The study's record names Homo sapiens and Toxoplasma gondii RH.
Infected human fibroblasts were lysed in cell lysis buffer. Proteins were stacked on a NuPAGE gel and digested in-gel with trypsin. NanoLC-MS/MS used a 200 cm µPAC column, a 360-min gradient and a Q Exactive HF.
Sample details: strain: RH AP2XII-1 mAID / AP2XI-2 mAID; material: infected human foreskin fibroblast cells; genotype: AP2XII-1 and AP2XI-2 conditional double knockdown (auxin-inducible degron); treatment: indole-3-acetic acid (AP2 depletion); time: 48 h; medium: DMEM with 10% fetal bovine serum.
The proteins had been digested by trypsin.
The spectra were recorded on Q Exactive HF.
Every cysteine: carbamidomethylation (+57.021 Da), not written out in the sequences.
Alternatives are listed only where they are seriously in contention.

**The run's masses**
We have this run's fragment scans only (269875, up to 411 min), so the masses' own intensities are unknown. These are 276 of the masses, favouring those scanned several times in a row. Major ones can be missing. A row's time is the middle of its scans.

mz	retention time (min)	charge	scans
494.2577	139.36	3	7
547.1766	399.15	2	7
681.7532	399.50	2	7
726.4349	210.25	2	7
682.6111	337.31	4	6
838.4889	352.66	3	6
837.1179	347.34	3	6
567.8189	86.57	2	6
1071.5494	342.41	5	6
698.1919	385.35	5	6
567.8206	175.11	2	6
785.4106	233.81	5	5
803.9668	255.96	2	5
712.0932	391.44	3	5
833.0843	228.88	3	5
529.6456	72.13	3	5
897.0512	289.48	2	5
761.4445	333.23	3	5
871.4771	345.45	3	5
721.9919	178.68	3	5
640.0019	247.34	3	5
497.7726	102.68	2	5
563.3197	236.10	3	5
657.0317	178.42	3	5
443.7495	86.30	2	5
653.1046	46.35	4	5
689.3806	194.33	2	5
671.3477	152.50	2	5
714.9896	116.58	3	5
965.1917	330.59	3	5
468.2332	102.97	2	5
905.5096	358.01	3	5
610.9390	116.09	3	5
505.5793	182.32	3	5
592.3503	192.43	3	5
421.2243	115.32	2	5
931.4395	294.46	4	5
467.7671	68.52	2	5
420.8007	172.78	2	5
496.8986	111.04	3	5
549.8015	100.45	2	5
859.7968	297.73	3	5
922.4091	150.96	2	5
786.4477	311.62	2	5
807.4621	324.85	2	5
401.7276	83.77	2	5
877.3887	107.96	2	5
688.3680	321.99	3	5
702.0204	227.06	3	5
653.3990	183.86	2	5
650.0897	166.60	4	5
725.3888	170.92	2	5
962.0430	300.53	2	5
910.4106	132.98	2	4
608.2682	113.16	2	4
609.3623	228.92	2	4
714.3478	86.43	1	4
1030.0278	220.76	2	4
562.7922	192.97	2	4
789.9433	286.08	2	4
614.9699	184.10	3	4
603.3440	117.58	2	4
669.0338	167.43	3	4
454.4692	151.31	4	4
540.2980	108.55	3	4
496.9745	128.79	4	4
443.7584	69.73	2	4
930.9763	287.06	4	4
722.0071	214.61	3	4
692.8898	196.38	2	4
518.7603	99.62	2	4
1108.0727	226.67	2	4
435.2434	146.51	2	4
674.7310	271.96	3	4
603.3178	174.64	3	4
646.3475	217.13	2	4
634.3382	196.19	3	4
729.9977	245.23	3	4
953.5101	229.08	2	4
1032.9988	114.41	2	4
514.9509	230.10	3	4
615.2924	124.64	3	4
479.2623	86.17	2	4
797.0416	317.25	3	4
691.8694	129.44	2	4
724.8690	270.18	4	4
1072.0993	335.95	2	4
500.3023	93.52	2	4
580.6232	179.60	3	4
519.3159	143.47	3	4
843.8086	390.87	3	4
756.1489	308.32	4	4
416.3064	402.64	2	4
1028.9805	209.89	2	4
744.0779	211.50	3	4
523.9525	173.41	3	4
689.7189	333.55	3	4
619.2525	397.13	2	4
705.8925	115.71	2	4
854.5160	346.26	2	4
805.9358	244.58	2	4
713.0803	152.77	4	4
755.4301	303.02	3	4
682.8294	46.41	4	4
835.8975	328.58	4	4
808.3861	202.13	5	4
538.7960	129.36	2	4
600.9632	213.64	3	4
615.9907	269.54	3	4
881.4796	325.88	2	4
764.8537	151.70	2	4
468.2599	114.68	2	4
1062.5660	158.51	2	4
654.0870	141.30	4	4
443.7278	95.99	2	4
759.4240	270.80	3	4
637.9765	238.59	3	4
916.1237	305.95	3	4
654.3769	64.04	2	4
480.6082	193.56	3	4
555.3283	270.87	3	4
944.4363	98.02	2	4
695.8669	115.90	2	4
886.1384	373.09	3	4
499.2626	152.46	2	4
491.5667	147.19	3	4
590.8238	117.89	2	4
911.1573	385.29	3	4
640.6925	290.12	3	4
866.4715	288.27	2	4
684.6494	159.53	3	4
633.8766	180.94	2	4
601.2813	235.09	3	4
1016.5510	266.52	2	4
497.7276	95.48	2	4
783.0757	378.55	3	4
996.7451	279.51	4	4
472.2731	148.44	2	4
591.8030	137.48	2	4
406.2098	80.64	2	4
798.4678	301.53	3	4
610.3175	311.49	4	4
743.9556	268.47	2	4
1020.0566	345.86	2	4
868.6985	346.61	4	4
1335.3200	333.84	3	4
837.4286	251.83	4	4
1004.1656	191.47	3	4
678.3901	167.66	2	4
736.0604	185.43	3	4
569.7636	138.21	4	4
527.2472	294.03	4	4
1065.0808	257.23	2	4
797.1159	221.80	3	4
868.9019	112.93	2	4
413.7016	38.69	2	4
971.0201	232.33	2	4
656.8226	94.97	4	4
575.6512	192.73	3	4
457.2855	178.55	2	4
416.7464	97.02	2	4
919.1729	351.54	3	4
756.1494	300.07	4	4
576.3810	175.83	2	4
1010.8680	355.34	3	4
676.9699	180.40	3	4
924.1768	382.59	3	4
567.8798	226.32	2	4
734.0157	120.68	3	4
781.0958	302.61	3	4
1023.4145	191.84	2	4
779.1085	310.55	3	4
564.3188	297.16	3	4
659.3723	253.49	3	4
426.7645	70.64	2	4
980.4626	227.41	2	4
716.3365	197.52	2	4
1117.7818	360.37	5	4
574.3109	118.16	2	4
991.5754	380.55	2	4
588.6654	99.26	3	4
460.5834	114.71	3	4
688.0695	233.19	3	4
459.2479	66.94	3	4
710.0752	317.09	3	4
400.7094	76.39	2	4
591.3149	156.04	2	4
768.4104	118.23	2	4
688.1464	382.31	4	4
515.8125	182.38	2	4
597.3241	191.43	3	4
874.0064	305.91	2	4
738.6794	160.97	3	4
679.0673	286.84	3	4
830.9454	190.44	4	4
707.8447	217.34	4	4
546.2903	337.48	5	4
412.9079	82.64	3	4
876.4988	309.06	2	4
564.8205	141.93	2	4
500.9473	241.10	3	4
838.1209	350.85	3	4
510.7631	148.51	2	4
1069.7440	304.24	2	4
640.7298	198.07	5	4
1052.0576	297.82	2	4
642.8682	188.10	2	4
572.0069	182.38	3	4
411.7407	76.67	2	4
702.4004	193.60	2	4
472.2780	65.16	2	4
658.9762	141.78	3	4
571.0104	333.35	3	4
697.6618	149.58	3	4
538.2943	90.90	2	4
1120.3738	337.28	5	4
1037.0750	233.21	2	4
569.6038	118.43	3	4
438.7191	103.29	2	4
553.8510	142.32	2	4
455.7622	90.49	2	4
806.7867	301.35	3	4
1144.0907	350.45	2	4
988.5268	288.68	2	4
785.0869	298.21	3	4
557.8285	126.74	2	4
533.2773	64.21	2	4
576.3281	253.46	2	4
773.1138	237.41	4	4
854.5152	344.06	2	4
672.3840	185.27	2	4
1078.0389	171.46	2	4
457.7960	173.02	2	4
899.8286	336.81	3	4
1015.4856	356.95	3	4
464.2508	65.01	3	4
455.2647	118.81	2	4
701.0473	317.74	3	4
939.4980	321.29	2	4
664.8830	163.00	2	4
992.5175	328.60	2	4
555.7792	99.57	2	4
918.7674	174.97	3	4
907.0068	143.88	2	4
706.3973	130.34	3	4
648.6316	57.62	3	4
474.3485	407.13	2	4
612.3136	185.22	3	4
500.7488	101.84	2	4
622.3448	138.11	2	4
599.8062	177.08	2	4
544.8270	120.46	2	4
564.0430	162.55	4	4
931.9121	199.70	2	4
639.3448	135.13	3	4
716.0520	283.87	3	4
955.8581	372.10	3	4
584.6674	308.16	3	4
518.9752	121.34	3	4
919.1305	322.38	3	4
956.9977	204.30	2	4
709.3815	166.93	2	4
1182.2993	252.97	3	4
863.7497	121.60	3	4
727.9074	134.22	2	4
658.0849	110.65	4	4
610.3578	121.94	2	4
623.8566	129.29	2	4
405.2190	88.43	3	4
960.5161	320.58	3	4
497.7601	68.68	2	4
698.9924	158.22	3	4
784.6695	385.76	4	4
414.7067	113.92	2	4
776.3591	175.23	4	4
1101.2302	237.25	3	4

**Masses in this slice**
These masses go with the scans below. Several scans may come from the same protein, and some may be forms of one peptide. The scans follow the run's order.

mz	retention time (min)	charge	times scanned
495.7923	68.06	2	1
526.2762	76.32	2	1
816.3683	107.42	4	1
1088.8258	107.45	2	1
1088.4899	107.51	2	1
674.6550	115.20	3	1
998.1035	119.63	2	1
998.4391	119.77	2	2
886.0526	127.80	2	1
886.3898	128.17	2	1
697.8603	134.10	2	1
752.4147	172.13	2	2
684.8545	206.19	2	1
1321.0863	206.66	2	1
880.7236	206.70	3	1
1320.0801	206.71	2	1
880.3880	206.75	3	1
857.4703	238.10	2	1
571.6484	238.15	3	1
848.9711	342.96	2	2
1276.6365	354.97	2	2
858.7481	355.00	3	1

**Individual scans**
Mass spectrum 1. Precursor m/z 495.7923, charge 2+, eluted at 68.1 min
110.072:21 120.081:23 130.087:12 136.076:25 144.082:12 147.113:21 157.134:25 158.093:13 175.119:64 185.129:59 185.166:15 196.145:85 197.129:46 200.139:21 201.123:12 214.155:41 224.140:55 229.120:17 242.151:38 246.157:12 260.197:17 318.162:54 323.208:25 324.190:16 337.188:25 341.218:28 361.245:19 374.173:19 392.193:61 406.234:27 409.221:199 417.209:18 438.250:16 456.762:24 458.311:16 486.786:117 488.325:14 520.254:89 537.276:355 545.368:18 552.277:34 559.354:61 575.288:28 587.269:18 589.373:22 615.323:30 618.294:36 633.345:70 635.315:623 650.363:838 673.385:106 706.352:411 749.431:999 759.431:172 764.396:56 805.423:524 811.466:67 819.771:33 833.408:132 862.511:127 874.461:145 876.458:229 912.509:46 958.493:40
Assignments: 175.119 -> y1 +R, 246.157 -> y2 +A, 409.221 -> y3 +Y, 537.276 -> y4 +Q, 650.363 -> y5 +L, 749.431 -> y6 +V, 862.511 -> y7 +L, 242.151 -> b2 +QL, 341.218 -> b3 +V, 158.093 -> y1-NH3, 392.193 -> y3-NH3, 520.254 -> y4-NH3, 224.140 -> b2-H2O, 323.208 -> b3-H2O, 324.190 -> b3-NH3, 214.155 -> a2, 486.786 -> prec-H2O²⁺, 136.076 -> imm(Y)
Top candidate: QLVLQYAR - very high, 99%
Protein: HEAT repeat-containing protein (BN1205_026320, B6KJ39, Toxoplasma gondii)

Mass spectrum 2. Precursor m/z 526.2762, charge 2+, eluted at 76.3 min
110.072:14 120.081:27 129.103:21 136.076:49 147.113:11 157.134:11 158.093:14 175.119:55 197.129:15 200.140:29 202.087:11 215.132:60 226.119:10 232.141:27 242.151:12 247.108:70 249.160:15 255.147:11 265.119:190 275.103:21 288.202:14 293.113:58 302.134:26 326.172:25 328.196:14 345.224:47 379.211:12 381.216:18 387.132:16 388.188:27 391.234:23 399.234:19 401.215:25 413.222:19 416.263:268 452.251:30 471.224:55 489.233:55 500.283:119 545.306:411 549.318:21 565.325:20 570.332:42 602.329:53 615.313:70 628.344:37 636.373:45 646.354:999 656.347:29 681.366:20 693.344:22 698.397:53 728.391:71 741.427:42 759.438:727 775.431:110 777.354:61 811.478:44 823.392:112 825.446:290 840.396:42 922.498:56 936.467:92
Assignments: 175.119 -> y1 +R, 232.141 -> y2 +G, 345.224 -> y3 +L, 416.263 -> y4 +A, 545.306 -> y5 +E, 646.354 -> y6 +T, 759.438 -> y7 +L, 922.498 -> y8 +Y, 293.113 -> b2 +EY, 158.093 -> y1-NH3, 328.196 -> y3-NH3, 399.234 -> y4-NH3, 628.344 -> y6-H2O, 741.427 -> y7-H2O, 275.103 -> b2-H2O, 388.188 -> b3-H2O, 489.233 -> b4-H2O, 265.119 -> a2, 242.151 -> ALG internal, 302.134 -> TEA internal, 136.076 -> imm(Y)
Top candidate: EYLTEALGR - very high, 99%
Protein: HEAT repeat-containing protein (BN1205_026320, B6KJ39, Toxoplasma gondii)
Further peaks fit a co-eluting peptide: NLPLDVPER (2+), giving 401.215 -> y3, 500.283 -> y4, 615.313 -> y5, 728.391 -> y6, 825.446 -> y7

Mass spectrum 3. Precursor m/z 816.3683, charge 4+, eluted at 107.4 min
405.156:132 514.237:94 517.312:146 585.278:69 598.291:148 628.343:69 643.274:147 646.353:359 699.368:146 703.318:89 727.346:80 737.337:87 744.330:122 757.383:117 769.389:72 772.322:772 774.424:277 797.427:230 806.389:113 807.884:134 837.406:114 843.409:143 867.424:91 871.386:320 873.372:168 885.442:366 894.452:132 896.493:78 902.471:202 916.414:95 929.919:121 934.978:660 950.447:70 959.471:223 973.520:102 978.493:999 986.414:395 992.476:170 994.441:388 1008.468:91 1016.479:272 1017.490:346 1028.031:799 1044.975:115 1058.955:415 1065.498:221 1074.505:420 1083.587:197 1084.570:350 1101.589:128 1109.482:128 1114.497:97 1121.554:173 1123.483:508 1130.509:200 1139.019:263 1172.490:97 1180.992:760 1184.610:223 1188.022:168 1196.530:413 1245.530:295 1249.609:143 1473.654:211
Assignments: 517.312 -> y4, 646.353 -> y5 +E, 774.424 -> y6 +Q, 902.471 -> y7 +Q, 1017.490 -> y8 +D, 837.406 -> y13²⁺, 959.471 -> y15²⁺ +ML, 1074.505 -> y17²⁺ +DD, 1139.019 -> y18²⁺ +E, 1196.530 -> y19²⁺ +D, 514.237 -> b4, 643.274 -> b5 +E, 772.322 -> b6 +E, 871.386 -> b7 +V, 986.414 -> b8 +D, 873.372 -> b14²⁺, 929.919 -> b15²⁺ +L, 994.441 -> b16²⁺ +E, 1058.955 -> b17²⁺ +E, 1123.483 -> b18²⁺ +E, 1180.992 -> b19²⁺ +D, 628.343 -> y5-H2O, 757.383 -> y6-NH3, 885.442 -> y7-NH3, 1008.468 -> y16-NH3²⁺, 1065.498 -> y17-H2O²⁺, 1130.509 -> y18-NH3²⁺, 1188.022 -> y19-NH3²⁺, 1172.490 -> b19-NH3²⁺, 744.330 -> a6
Top candidate: NRQDEEVDEDDMLRLEEEDQQEQTLR - very high, 99%
Protein: HEAT repeat-containing protein (BN1205_026320, B6KJ39, Toxoplasma gondii)

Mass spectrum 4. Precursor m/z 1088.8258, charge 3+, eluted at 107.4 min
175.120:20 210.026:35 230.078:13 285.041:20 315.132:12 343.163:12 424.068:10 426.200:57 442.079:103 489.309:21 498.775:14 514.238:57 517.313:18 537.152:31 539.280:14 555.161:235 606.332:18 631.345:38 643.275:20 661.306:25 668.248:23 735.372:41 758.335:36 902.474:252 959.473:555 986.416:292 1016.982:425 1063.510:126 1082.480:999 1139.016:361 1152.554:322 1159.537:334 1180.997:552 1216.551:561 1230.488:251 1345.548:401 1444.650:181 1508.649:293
Assignments: 175.120 -> y1 +R, 517.313 -> y4 +QTL, 902.474 -> y7 +QQE, 959.473 -> y15²⁺, 1016.982 -> y16²⁺ +D, 1139.016 -> y18²⁺ +ED, 514.238 -> b4, 643.275 -> b5 +E, 986.416 -> b8 +EVD, 1230.488 -> b10 +ED, 1180.997 -> b19²⁺, 1082.480 -> prec-NH3³⁺
Top candidate: NRQDEEVDEDDMLRLEEEDQQEQTLR isolated at M+2 - high, 90%
Protein: HEAT repeat-containing protein (BN1205_026320, B6KJ39, Toxoplasma gondii)

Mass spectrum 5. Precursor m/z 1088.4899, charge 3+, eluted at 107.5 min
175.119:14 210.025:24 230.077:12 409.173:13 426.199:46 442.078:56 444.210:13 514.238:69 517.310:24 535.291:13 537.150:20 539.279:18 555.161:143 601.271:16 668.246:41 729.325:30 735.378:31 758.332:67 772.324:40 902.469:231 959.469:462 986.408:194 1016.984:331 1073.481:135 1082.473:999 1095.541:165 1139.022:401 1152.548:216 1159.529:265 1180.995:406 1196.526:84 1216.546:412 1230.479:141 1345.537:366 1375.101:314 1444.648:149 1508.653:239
Assignments: 175.119 -> y1 +R, 517.310 -> y4 +QTL, 902.469 -> y7 +QQE, 959.469 -> y15²⁺, 1016.984 -> y16²⁺ +D, 1139.022 -> y18²⁺ +ED, 1196.526 -> y19²⁺ +D, 1375.101 -> y22²⁺ +EEV, 514.238 -> b4, 772.324 -> b6 +EE, 986.408 -> b8 +VD, 1230.479 -> b10 +ED, 1180.995 -> b19²⁺, 1082.473 -> prec-NH3³⁺
Top candidate: NRQDEEVDEDDMLRLEEEDQQEQTLR isolated at M+1 - high, 90%
Protein: HEAT repeat-containing protein (BN1205_026320, B6KJ39, Toxoplasma gondii)

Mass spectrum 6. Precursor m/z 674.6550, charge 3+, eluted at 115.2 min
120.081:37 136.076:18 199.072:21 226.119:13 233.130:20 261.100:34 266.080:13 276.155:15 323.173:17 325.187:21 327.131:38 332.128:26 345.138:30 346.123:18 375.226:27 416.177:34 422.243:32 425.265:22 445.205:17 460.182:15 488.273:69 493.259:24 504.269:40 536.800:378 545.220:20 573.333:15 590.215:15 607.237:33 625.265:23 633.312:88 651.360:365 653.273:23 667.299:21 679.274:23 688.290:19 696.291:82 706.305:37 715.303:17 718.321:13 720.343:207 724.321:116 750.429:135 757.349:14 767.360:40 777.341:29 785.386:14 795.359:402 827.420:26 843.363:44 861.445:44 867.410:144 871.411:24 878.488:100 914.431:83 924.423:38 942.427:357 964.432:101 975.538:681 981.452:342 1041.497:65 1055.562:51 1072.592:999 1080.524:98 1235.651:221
Assignments: 276.155 -> y2 +EK, 375.226 -> y3 +V, 504.269 -> y4 +E, 633.312 -> y5 +E, 720.343 -> y6 +S, 867.410 -> y7 +F, 981.452 -> y8 +N, 1080.524 -> y9 +V, 493.259 -> b5, 724.321 -> b7 +CA, 795.359 -> b8 +A, 942.427 -> b9 +F, 1041.497 -> b10 +V, 964.432 -> y8-NH3, 706.305 -> b7-H2O, 777.341 -> b8-H2O, 924.423 -> b9-H2O, 767.360 -> a8, 914.431 -> a9, 346.123 -> SEE internal, 120.081 -> imm(F)
Top candidate: VQGHACAAFVNFSEEVEK - very high, 99%
Protein: HEAT repeat-containing protein (BN1205_026320, B6KJ39, Toxoplasma gondii)
Further peaks fit a co-eluting peptide: DTQAEMIYPPQVPEHLR (3+), giving 416.177 -> b4, 425.265 -> y3, 545.220 -> b5, 651.360 -> y5, 750.429 -> y6, 878.488 -> y7, 975.538 -> y8, 1072.592 -> y9, 1235.651 -> y10

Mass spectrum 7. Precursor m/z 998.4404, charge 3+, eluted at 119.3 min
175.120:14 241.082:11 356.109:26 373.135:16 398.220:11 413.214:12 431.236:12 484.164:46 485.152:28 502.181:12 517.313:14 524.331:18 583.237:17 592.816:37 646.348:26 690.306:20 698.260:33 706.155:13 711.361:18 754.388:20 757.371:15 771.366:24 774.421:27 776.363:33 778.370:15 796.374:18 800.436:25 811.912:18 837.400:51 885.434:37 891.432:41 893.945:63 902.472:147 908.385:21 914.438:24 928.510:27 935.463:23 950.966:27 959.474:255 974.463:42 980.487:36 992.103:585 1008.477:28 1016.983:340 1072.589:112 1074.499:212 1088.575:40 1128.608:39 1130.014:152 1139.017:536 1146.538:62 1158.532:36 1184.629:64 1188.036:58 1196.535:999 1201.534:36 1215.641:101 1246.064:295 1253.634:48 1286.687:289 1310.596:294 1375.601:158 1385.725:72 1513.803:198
Assignments: 175.120 -> y1 +R, 517.313 -> y4 +QTL, 646.348 -> y5 +E, 774.421 -> y6 +Q, 902.472 -> y7 +Q, 1146.538 -> y9 +ED, 837.400 -> y13²⁺, 893.945 -> y14²⁺ +L, 959.474 -> y15²⁺ +M, 1016.983 -> y16²⁺ +D, 1074.499 -> y17²⁺ +D, 1139.017 -> y18²⁺ +E, 1196.535 -> y19²⁺ +D, 1246.064 -> y20²⁺ +V, 1310.596 -> y21²⁺ +E, 373.135 -> b3 +QDE, 502.181 -> b4 +E, 757.371 -> y6-NH3, 885.434 -> y7-NH3, 950.966 -> y15-NH3²⁺, 1008.477 -> y16-NH3²⁺, 1130.014 -> y18-H2O²⁺, 1188.036 -> y19-NH3²⁺, 356.109 -> b3-NH3, 484.164 -> b4-H2O, 485.152 -> b4-NH3, 583.237 -> b5-H2O, 698.260 -> b6-H2O, 992.103 -> prec-H2O³⁺
Top candidate: QDEEVDEDDMLRLEEEDQQEQTLR isolated at M+1 - very high, 99%
Protein: HEAT repeat-containing protein (BN1205_026320, B6KJ39, Toxoplasma gondii)

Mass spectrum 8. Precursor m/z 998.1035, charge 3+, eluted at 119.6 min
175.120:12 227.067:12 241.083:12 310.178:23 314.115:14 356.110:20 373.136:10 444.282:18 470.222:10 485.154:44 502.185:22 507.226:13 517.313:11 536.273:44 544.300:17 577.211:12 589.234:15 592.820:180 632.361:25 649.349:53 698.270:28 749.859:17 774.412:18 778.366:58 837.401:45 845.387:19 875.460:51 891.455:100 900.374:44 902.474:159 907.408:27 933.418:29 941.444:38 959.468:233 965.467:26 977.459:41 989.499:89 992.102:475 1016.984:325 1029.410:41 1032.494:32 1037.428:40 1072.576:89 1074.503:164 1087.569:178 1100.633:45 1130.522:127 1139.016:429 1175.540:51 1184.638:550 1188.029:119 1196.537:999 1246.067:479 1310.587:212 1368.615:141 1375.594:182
Against scan 3, this peptide measures about 270.16 Da lighter. The peaks in common include that scan's y4, y6, y7, y13²⁺, y15²⁺, y17²⁺, y18²⁺ and y19²⁺.
Assignments: 175.120 -> y1 +R, 517.313 -> y4 +QTL, 774.412 -> y6 +QE, 902.474 -> y7 +Q, 837.401 -> y13²⁺, 959.468 -> y15²⁺ +ML, 1016.984 -> y16²⁺ +D, 1074.503 -> y17²⁺ +D, 1139.016 -> y18²⁺ +E, 1196.537 -> y19²⁺ +D, 1246.067 -> y20²⁺ +V, 1310.587 -> y21²⁺ +E, 373.136 -> b3 +QDE, 502.185 -> b4 +E, 1130.522 -> y18-NH3²⁺, 1188.029 -> y19-NH3²⁺, 227.067 -> b2-NH3, 356.110 -> b3-NH3, 485.154 -> b4-NH3, 698.270 -> b6-H2O, 1037.428 -> b17-NH3²⁺, 992.102 -> prec-H2O³⁺
Top candidate: QDEEVDEDDMLRLEEEDQQEQTLR - very high, 99%
Protein: HEAT repeat-containing protein (BN1205_026320, B6KJ39, Toxoplasma gondii)

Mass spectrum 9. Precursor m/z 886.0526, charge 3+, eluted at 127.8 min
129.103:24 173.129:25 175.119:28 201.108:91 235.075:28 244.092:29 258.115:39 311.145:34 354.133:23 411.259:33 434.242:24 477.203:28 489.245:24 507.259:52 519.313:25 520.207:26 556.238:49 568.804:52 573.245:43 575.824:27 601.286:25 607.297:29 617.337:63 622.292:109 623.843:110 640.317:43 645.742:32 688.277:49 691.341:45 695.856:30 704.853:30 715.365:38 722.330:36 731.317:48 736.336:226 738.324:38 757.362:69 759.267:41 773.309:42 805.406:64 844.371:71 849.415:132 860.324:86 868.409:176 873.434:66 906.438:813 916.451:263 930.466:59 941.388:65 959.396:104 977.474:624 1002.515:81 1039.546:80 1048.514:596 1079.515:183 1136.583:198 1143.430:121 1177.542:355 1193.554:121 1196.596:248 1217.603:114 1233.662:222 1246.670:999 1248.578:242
Assignments: 507.259 -> y4, 622.292 -> y5 +D, 736.336 -> y6 +N, 849.415 -> y7 +L, 906.438 -> y8 +G, 977.474 -> y9 +A, 489.245 -> y9²⁺, 1048.514 -> y10 +A, 1177.542 -> y11 +E, 1248.578 -> y12 +A, 573.245 -> b5, 688.277 -> b6 +D, 860.324 -> b8 +GD, 959.396 -> b9 +V, 129.103 -> y1-H2O, 941.388 -> b9-H2O, 1143.430 -> b11-H2O, 173.129 -> a2, 235.075 -> SM(ox) internal, 244.092 -> QD internal
Top candidate: SLQDEDGDVDSM(ox)VAEAAGLNDCLSK isolated at M+1 - very high, 99%
Protein: HEAT repeat-containing protein (BN1205_026320, B6KJ39, Toxoplasma gondii)

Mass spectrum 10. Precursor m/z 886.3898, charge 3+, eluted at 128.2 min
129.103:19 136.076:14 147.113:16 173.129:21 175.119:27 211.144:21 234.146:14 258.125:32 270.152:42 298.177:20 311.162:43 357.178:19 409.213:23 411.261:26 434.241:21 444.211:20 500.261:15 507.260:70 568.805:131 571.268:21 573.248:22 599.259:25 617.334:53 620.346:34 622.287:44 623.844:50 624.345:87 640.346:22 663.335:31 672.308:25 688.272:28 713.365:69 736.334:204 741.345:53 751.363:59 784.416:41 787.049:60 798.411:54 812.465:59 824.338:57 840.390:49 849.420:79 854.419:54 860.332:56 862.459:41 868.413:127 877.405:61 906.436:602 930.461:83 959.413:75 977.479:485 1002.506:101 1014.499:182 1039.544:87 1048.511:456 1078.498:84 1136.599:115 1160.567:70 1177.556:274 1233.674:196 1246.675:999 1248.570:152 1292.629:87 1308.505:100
Assignments: 147.113 -> y1 +K, 234.146 -> y2 +S, 507.260 -> y4 +CL, 622.287 -> y5 +D, 736.334 -> y6 +N, 849.420 -> y7 +L, 906.436 -> y8 +G, 977.479 -> y9 +A, 1048.511 -> y10 +A, 1177.556 -> y11 +E, 444.211 -> b4, 573.248 -> b5 +E, 688.272 -> b6 +D, 860.332 -> b8 +GD, 959.413 -> b9 +V, 1308.505 -> b12 +DSM(ox), 129.103 -> y1-H2O, 173.129 -> a2, 357.178 -> LQD internal
Top candidate: SLQDEDGDVDSM(ox)VAEAAGLNDCLSK isolated at M+2 - very high, 99%
Protein: HEAT repeat-containing protein (BN1205_026320, B6KJ39, Toxoplasma gondii)

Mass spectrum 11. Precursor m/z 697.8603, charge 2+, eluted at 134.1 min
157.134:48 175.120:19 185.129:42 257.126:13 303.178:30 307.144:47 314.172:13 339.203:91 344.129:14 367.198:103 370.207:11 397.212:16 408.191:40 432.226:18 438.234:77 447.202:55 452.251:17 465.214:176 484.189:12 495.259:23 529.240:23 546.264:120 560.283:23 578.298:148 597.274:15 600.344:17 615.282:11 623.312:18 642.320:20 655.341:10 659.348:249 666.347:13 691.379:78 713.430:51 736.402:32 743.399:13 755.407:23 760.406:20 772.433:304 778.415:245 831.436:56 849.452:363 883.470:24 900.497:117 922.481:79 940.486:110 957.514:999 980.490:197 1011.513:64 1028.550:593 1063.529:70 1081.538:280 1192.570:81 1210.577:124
Assignments: 307.144 -> y2 +CK, 408.191 -> y3 +T, 465.214 -> y4 +G, 578.298 -> y5 +I, 691.379 -> y6 +L, 778.415 -> y7 +S, 849.452 -> y8 +A, 980.490 -> y9 +M, 1081.538 -> y10 +T, 1210.577 -> y11 +E, 185.129 -> b2 +AL, 314.172 -> b3 +E, 546.264 -> b5 +TM, 447.202 -> y4-H2O, 560.283 -> y5-H2O, 760.406 -> y7-H2O, 831.436 -> y8-H2O, 1063.529 -> y10-H2O, 1192.570 -> y11-H2O, 397.212 -> b4-H2O, 157.134 -> a2
Top candidate: ALETMASLIGTCK - high, 90%
Protein: HEAT repeat-containing protein (BN1205_026320, B6KJ39, Toxoplasma gondii)

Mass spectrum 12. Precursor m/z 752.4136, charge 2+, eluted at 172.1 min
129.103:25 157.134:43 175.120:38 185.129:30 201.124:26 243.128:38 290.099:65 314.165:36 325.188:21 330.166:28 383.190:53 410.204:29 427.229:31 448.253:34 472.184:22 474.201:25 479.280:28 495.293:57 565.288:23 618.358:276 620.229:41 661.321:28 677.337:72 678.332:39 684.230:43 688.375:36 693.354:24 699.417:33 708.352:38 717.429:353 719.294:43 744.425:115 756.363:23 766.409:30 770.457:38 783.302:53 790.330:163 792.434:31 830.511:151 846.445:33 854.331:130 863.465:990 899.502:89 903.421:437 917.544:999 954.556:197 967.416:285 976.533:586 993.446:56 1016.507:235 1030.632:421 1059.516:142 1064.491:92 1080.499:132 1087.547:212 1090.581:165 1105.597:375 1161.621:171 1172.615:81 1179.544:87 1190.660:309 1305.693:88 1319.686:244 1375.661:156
Assignments: 175.120 -> y1 +R, 448.253 -> y4 +SVS, 618.358 -> y6 +GL, 717.429 -> y7 +V, 830.511 -> y8 +I, 917.544 -> y9 +S, 1030.632 -> y10 +I, 1190.660 -> y11 +C, 185.129 -> b2 +AI, 474.201 -> b4 +EC, 699.417 -> y7-H2O, 157.134 -> a2
Top candidate: AIECISIVGLSVSR - very high, 99%
Protein: HEAT repeat-containing protein (BN1205_026320, B6KJ39, Toxoplasma gondii)

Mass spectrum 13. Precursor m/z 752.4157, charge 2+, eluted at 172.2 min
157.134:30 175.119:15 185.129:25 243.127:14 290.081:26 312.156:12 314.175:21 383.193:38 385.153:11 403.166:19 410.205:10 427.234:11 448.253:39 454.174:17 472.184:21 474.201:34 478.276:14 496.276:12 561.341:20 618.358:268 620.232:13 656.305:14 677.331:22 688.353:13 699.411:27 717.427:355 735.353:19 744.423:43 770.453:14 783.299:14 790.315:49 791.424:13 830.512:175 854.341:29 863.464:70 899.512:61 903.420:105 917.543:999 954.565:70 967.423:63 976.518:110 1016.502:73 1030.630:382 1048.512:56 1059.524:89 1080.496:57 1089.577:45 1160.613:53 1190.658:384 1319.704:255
The same precursor as scan 12 and at about the same time. Shared peaks include scan 12's y1, y4, y6, y7, y8, y9, y10 and y11.
Assignments: 175.119 -> y1 +R, 448.253 -> y4 +SVS, 561.341 -> y5 +L, 618.358 -> y6 +G, 717.427 -> y7 +V, 830.512 -> y8 +I, 917.543 -> y9 +S, 1030.630 -> y10 +I, 1190.658 -> y11 +C, 1319.704 -> y12 +E, 185.129 -> b2 +AI, 314.175 -> b3 +E, 474.201 -> b4 +C, 699.411 -> y7-H2O, 656.305 -> b6-H2O, 157.134 -> a2, 290.081 -> EC internal, 385.153 -> IEC-H2O internal, 403.166 -> IEC internal
Top candidate: AIECISIVGLSVSR - very high, 99%
Protein: HEAT repeat-containing protein (BN1205_026320, B6KJ39, Toxoplasma gondii)

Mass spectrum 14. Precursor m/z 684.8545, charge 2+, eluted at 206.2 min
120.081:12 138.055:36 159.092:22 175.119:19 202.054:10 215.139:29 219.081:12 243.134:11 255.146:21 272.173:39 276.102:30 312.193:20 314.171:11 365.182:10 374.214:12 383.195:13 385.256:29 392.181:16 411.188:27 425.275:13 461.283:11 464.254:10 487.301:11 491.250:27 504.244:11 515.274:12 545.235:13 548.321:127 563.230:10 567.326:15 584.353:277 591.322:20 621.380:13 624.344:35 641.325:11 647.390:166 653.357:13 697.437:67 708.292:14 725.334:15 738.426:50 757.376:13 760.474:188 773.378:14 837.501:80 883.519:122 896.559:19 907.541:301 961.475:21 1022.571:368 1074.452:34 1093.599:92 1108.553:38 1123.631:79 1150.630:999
Assignments: 175.119 -> y1 +R, 272.173 -> y2 +P, 385.256 -> y3 +L, 548.321 -> y4 +Y, 647.390 -> y5 +V, 760.474 -> y6 +L, 907.541 -> y7 +F, 1022.571 -> y8 +D, 1093.599 -> y9 +A, 1150.630 -> y10 +G, 219.081 -> b2 +AM(ox), 276.102 -> b3 +G, 255.146 -> y2-NH3, 545.235 -> b6-CH4SO, 120.081 -> imm(F)
Top candidate: AM(ox)GADFLVYLPR - very high, 99%
Protein: HEAT repeat-containing protein (BN1205_026320, B6KJ39, Toxoplasma gondii)

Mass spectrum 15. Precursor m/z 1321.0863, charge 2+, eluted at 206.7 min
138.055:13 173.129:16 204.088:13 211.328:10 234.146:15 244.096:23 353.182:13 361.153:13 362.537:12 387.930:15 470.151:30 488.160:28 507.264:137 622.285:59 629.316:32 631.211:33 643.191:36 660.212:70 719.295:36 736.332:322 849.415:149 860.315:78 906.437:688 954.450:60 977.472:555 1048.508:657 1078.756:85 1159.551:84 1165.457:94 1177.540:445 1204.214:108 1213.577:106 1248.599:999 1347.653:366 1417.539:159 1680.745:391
Assignments: 234.146 -> y2 +SK, 507.264 -> y4 +CL, 622.285 -> y5 +D, 736.332 -> y6 +N, 849.415 -> y7 +L, 906.437 -> y8 +G, 977.472 -> y9 +A, 1048.508 -> y10 +A, 1177.540 -> y11 +E, 1248.599 -> y12 +A, 1347.653 -> y13 +V, 1680.745 -> y16 +DSM, 860.315 -> b8, 719.295 -> y6-NH3, 1159.551 -> y11-H2O, 173.129 -> a2, 361.153 -> CLS internal, 488.160 -> QDED internal
Top candidate: SLQDEDGDVDSMVAEAAGLNDCLSK isolated at M+2 - very high, 99%
Protein: HEAT repeat-containing protein (BN1205_026320, B6KJ39, Toxoplasma gondii)

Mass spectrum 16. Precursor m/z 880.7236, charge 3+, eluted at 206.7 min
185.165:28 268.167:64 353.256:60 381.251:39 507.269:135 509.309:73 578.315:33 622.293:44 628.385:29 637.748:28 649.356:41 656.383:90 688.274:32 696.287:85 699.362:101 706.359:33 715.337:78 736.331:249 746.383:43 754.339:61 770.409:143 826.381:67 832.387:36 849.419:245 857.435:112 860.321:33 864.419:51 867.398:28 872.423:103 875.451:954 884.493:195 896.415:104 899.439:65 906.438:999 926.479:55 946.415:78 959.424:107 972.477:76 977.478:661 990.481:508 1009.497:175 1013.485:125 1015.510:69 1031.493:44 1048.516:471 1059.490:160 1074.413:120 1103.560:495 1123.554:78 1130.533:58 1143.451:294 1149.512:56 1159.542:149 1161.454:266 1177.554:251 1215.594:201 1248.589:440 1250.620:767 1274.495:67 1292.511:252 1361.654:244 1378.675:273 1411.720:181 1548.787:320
Assignments: 507.269 -> y4, 622.293 -> y5 +D, 736.331 -> y6 +N, 849.419 -> y7 +L, 906.438 -> y8 +G, 977.478 -> y9 +A, 1048.516 -> y10 +A, 1177.554 -> y11 +E, 1248.589 -> y12 +A, 688.274 -> b6, 860.321 -> b8 +GD, 1074.413 -> b10 +VD, 1161.454 -> b11 +S, 1292.511 -> b12 +M, 832.387 -> y7-NH3, 1031.493 -> y10-NH3, 1159.542 -> y11-H2O, 1143.451 -> b11-H2O, 1274.495 -> b12-H2O
Top candidate: SLQDEDGDVDSMVAEAAGLNDCLSK isolated at M+1 - very high, 99%
Protein: HEAT repeat-containing protein (BN1205_026320, B6KJ39, Toxoplasma gondii)

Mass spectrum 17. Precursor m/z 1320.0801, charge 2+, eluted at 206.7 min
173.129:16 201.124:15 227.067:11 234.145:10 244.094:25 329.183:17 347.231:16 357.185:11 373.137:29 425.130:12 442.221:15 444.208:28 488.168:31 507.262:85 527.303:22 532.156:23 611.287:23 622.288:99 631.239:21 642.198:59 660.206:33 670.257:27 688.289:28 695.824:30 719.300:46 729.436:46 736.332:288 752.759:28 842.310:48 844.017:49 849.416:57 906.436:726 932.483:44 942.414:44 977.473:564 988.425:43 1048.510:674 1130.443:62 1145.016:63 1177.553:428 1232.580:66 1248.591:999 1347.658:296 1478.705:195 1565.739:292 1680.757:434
Assignments: 234.145 -> y2 +SK, 347.231 -> y3 +L, 507.262 -> y4 +C, 622.288 -> y5 +D, 736.332 -> y6 +N, 849.416 -> y7 +L, 906.436 -> y8 +G, 977.473 -> y9 +A, 1048.510 -> y10 +A, 1177.553 -> y11 +E, 1248.591 -> y12 +A, 1347.658 -> y13 +V, 1478.705 -> y14 +M, 1565.739 -> y15 +S, 1680.757 -> y16 +D, 201.124 -> b2 +SL, 329.183 -> b3 +Q, 444.208 -> b4 +D, 719.300 -> y6-NH3, 842.310 -> b8-H2O, 173.129 -> a2, 244.094 -> QD internal, 373.137 -> QDE internal
Top candidate: SLQDEDGDVDSMVAEAAGLNDCLSK - very high, 99%
Protein: HEAT repeat-containing protein (BN1205_026320, B6KJ39, Toxoplasma gondii)

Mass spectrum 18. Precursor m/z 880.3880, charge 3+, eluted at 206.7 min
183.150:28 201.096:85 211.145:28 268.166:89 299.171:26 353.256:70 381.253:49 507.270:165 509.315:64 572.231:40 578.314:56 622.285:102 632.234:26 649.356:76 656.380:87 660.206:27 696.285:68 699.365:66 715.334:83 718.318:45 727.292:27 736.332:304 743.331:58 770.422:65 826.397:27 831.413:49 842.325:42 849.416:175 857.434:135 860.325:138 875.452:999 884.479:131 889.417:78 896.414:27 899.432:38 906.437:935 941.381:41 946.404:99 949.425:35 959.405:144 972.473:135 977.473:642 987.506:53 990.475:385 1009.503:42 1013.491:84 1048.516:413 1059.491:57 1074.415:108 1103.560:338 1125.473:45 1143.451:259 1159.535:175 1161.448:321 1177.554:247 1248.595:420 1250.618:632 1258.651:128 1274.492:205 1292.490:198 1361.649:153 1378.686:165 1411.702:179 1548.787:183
Same neutral mass as scan 17, at another charge and at about the same time. The peaks in common include scan 17's y5, y6, y7, y8, y9, y10, y11 and y12.
Assignments: 622.285 -> y5, 736.332 -> y6 +N, 849.416 -> y7 +L, 906.437 -> y8 +G, 977.473 -> y9 +A, 1048.516 -> y10 +A, 1177.554 -> y11 +E, 1248.595 -> y12 +A, 860.325 -> b8, 959.405 -> b9 +V, 1074.415 -> b10 +D, 1161.448 -> b11 +S, 1292.490 -> b12 +M, 718.318 -> y6-H2O, 831.413 -> y7-H2O, 889.417 -> y8-NH3, 1159.535 -> y11-H2O, 727.292 -> b7-H2O, 842.325 -> b8-H2O, 941.381 -> b9-H2O, 1143.451 -> b11-H2O, 1274.492 -> b12-H2O
Top candidate: SLQDEDGDVDSMVAEAAGLNDCLSK - very high, 99%
Protein: HEAT repeat-containing protein (BN1205_026320, B6KJ39, Toxoplasma gondii)

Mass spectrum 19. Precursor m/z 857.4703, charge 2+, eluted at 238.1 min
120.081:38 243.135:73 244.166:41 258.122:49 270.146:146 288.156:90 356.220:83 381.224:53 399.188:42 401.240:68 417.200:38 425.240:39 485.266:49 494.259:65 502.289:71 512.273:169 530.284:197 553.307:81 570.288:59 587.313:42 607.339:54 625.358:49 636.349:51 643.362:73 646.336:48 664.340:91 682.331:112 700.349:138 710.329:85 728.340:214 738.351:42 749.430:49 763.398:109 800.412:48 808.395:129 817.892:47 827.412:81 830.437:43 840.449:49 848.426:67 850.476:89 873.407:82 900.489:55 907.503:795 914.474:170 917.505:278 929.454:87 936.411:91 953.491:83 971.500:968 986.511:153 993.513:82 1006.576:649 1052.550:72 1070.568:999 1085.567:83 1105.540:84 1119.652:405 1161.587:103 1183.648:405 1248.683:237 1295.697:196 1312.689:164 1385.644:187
Assignments: 244.166 -> y2 +PK, 381.224 -> y3 +H, 553.307 -> y5 +AT, 700.349 -> y6 +M(ox), 914.474 -> y8 +TL, 971.500 -> y9 +G, 1070.568 -> y10 +V, 1183.648 -> y11 +I, 1312.689 -> y12 +E, 288.156 -> b3 +SSL, 401.240 -> b4 +L, 530.284 -> b5 +E, 643.362 -> b6 +I, 636.349 -> y6-CH4SO, 682.331 -> y6-H2O, 749.430 -> y7-CH4SO, 850.476 -> y8-CH4SO, 907.503 -> y9-CH4SO, 953.491 -> y9-H2O, 1052.550 -> y10-H2O, 1119.652 -> y11-CH4SO, 270.146 -> b3-H2O, 512.273 -> b5-H2O, 625.358 -> b6-H2O, 502.289 -> a5, 243.135 -> LE internal, 356.220 -> LLE internal
Top candidate: SSLLEIVGTLM(ox)ATHPK isolated at M+1 - very high, 99%
Protein: HEAT repeat-containing protein (BN1205_026320, B6KJ39, Toxoplasma gondii)

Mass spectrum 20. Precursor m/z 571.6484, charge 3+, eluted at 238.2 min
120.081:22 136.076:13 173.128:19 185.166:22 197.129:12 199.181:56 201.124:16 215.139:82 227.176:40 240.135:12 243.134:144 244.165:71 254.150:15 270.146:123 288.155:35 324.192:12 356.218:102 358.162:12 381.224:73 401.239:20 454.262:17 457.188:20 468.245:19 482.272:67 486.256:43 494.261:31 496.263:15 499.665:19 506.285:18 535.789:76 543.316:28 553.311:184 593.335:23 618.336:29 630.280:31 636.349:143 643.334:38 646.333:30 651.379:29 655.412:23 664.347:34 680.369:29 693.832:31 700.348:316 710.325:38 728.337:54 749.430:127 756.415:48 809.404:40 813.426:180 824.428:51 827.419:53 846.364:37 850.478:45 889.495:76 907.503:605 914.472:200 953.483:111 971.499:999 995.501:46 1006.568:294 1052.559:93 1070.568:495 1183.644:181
Assignments: 244.165 -> y2 +PK, 381.224 -> y3 +H, 482.272 -> y4 +T, 553.311 -> y5 +A, 700.348 -> y6 +M(ox), 813.426 -> y7 +L, 914.472 -> y8 +T, 971.499 -> y9 +G, 486.256 -> y9²⁺, 1070.568 -> y10 +V, 535.789 -> y10²⁺, 1183.644 -> y11 +I, 288.155 -> b3 +SSL, 401.239 -> b4 +L, 636.349 -> y6-CH4SO, 749.430 -> y7-CH4SO, 850.478 -> y8-CH4SO, 907.503 -> y9-CH4SO, 953.483 -> y9-H2O, 1006.568 -> y10-CH4SO, 1052.559 -> y10-H2O, 270.146 -> b3-H2O, 173.128 -> SL-CO internal, 197.129 -> TL-H2O internal, 199.181 -> LL-CO internal, 201.124 -> SL internal, 215.139 -> TL internal, 227.176 -> LL internal, 243.134 -> LE internal, 356.218 -> LLE internal, 457.188 -> M(ox)ATH internal
Top candidate: SSLLEIVGTLM(ox)ATHPK - very high, 99%
Protein: HEAT repeat-containing protein (BN1205_026320, B6KJ39, Toxoplasma gondii)

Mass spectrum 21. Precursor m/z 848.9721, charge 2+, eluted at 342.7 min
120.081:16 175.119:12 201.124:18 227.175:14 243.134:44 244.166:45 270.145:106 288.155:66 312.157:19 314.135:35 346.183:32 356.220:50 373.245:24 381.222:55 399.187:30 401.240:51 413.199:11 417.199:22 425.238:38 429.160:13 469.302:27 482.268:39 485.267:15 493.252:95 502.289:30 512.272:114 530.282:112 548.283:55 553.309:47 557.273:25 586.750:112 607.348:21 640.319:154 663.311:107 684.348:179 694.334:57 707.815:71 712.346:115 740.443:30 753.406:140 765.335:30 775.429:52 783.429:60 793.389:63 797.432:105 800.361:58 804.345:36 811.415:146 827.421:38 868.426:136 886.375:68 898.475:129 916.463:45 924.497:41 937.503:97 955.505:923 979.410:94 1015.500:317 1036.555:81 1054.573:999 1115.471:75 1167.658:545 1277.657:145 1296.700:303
Relative to scan 20, the neutral mass is about 15.99 Da lighter. The peaks in common include that scan's b3, b4, y2, y3, y4 and y5. Moved by the same mass: that scan's y6 to 684.348, y7 to 797.432, y8 to 898.475, y9 to 955.505, y10 to 1054.573.
Assignments: 244.166 -> y2 +PK, 381.222 -> y3 +H, 482.268 -> y4 +T, 553.309 -> y5 +A, 684.348 -> y6 +M, 797.432 -> y7 +L, 898.475 -> y8 +T, 955.505 -> y9 +G, 1054.573 -> y10 +V, 1167.658 -> y11 +I, 1296.700 -> y12 +E, 288.155 -> b3 +SSL, 401.240 -> b4 +L, 530.282 -> b5 +E, 937.503 -> y9-H2O, 1036.555 -> y10-H2O, 270.145 -> b3-H2O, 512.272 -> b5-H2O, 373.245 -> a4, 502.289 -> a5, 201.124 -> SL internal, 227.175 -> LL internal, 243.134 -> LE internal, 356.220 -> LLE internal, 469.302 -> LLEI internal
Top candidate: SSLLEIVGTLMATHPK - very high, 99%
Protein: HEAT repeat-containing protein (BN1205_026320, B6KJ39, Toxoplasma gondii)

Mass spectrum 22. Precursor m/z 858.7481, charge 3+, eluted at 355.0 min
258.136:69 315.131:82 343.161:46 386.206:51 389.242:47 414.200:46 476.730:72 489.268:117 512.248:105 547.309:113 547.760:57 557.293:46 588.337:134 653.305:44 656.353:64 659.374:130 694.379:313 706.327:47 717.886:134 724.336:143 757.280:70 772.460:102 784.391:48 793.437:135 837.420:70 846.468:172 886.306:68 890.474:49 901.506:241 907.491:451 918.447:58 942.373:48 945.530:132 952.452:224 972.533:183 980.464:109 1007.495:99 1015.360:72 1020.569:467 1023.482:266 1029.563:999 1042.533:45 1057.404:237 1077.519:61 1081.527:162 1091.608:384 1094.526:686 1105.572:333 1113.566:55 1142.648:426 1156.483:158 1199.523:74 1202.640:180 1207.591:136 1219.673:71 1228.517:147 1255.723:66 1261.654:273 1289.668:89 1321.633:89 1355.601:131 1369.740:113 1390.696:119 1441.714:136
Assignments: 389.242 -> y3 +LEK, 547.309 -> y5 +SA, 694.379 -> y6 +F, 793.437 -> y7 +V, 907.491 -> y8 +N, 1020.569 -> y9 +L, 1091.608 -> y10 +A, 1219.673 -> y11 +Q, 1007.495 -> y18²⁺, 315.131 -> b4, 414.200 -> b5 +V, 1057.404 -> b10, 1156.483 -> b11 +V, 890.474 -> y8-NH3, 1202.640 -> y11-NH3, 386.206 -> a5, 343.161 -> GGEV internal
Top candidate: AGGEVFTDEEVAQQALNVFSALEK plus a sodium ion in place of a proton (+21.982 Da), site not determined - high, 90%
Protein: HEAT repeat-containing protein (BN1205_026320, B6KJ39, Toxoplasma gondii)

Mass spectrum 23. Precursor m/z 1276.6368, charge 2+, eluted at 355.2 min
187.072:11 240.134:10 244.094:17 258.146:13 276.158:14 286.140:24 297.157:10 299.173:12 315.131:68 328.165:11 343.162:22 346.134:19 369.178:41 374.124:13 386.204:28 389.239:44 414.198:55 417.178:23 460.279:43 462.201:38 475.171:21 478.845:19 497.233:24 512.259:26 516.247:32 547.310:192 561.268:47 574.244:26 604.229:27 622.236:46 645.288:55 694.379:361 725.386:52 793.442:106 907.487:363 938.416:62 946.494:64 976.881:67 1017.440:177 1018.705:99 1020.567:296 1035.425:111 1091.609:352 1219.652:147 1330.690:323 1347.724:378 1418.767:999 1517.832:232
Against scan 22, the neutral mass is about 21.96 Da lighter. Shared peaks include that scan's y3, y5, y6, y7, y8, y9, y10 and y11. Shifted by that mass: that scan's b10 to 1035.425.
Assignments: 276.158 -> y2 +EK, 389.239 -> y3 +L, 460.279 -> y4 +A, 547.310 -> y5 +S, 694.379 -> y6 +F, 793.442 -> y7 +V, 907.487 -> y8 +N, 1020.567 -> y9 +L, 1091.609 -> y10 +A, 1219.652 -> y11 +Q, 1347.724 -> y12 +Q, 1418.767 -> y13 +A, 1517.832 -> y14 +V, 315.131 -> b4, 414.198 -> b5 +V, 561.268 -> b6 +F, 1035.425 -> b10, 258.146 -> y2-H2O, 1330.690 -> y12-NH3, 386.204 -> a5, 187.072 -> GE internal, 244.094 -> GGE internal, 286.140 -> GEV internal, 299.173 -> VAQ internal, 343.162 -> GGEV internal, 475.171 -> TDEE internal
Top candidate: AGGEVFTDEEVAQQALNVFSALEK - very high, 99%
Protein: HEAT repeat-containing protein (BN1205_026320, B6KJ39, Toxoplasma gondii)

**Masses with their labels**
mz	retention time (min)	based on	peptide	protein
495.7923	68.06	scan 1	QLVLQYAR	HEAT repeat-containing protein (B6KJ39)
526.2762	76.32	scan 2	EYLTEALGR	HEAT repeat-containing protein (B6KJ39)
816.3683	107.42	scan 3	NRQDEEVDEDDMLRLEEEDQQEQTLR	HEAT repeat-containing protein (B6KJ39)
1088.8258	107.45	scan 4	NRQDEEVDEDDMLRLEEEDQQEQTLR isolated at M+2	HEAT repeat-containing protein (B6KJ39)
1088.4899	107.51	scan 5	NRQDEEVDEDDMLRLEEEDQQEQTLR isolated at M+1	HEAT repeat-containing protein (B6KJ39)
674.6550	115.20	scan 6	VQGHACAAFVNFSEEVEK	HEAT repeat-containing protein (B6KJ39)
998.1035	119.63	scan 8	QDEEVDEDDMLRLEEEDQQEQTLR	HEAT repeat-containing protein (B6KJ39)
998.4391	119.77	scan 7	QDEEVDEDDMLRLEEEDQQEQTLR isolated at M+1	HEAT repeat-containing protein (B6KJ39)
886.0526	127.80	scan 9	SLQDEDGDVDSM(ox)VAEAAGLNDCLSK isolated at M+1	HEAT repeat-containing protein (B6KJ39)
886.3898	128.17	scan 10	SLQDEDGDVDSM(ox)VAEAAGLNDCLSK isolated at M+2	HEAT repeat-containing protein (B6KJ39)
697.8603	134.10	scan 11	ALETMASLIGTCK	HEAT repeat-containing protein (B6KJ39)
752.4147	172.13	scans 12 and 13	AIECISIVGLSVSR	HEAT repeat-containing protein (B6KJ39)
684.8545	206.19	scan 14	AM(ox)GADFLVYLPR	HEAT repeat-containing protein (B6KJ39)
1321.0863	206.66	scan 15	SLQDEDGDVDSMVAEAAGLNDCLSK isolated at M+2	HEAT repeat-containing protein (B6KJ39)
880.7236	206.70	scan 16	SLQDEDGDVDSMVAEAAGLNDCLSK isolated at M+1	HEAT repeat-containing protein (B6KJ39)
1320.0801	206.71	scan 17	SLQDEDGDVDSMVAEAAGLNDCLSK	HEAT repeat-containing protein (B6KJ39)
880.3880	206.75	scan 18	SLQDEDGDVDSMVAEAAGLNDCLSK	HEAT repeat-containing protein (B6KJ39)
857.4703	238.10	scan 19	SSLLEIVGTLM(ox)ATHPK isolated at M+1	HEAT repeat-containing protein (B6KJ39)
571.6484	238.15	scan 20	SSLLEIVGTLM(ox)ATHPK	HEAT repeat-containing protein (B6KJ39)
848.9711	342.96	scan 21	SSLLEIVGTLMATHPK	HEAT repeat-containing protein (B6KJ39)
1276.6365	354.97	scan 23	AGGEVFTDEEVAQQALNVFSALEK	HEAT repeat-containing protein (B6KJ39)
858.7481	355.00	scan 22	AGGEVFTDEEVAQQALNVFSALEK and a sodium ion in place of a proton (+21.982 Da), position not fixed by the fragments	HEAT repeat-containing protein (B6KJ39)

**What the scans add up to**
- Scans 1, 2, 3, 4, 5, 6, 7, 8, 9, 10, 11, 12, 13, 14, 15, 16, 17, 18, 19, 20, 21, 22 and 23: 11 peptides of HEAT repeat-containing protein (BN1205_026320, B6KJ39, Toxoplasma gondii). These scans cover residues 545-562, 637-650, 701-709, 713-724, 829-849, 891-939 and 952-993 of its 1238 residues.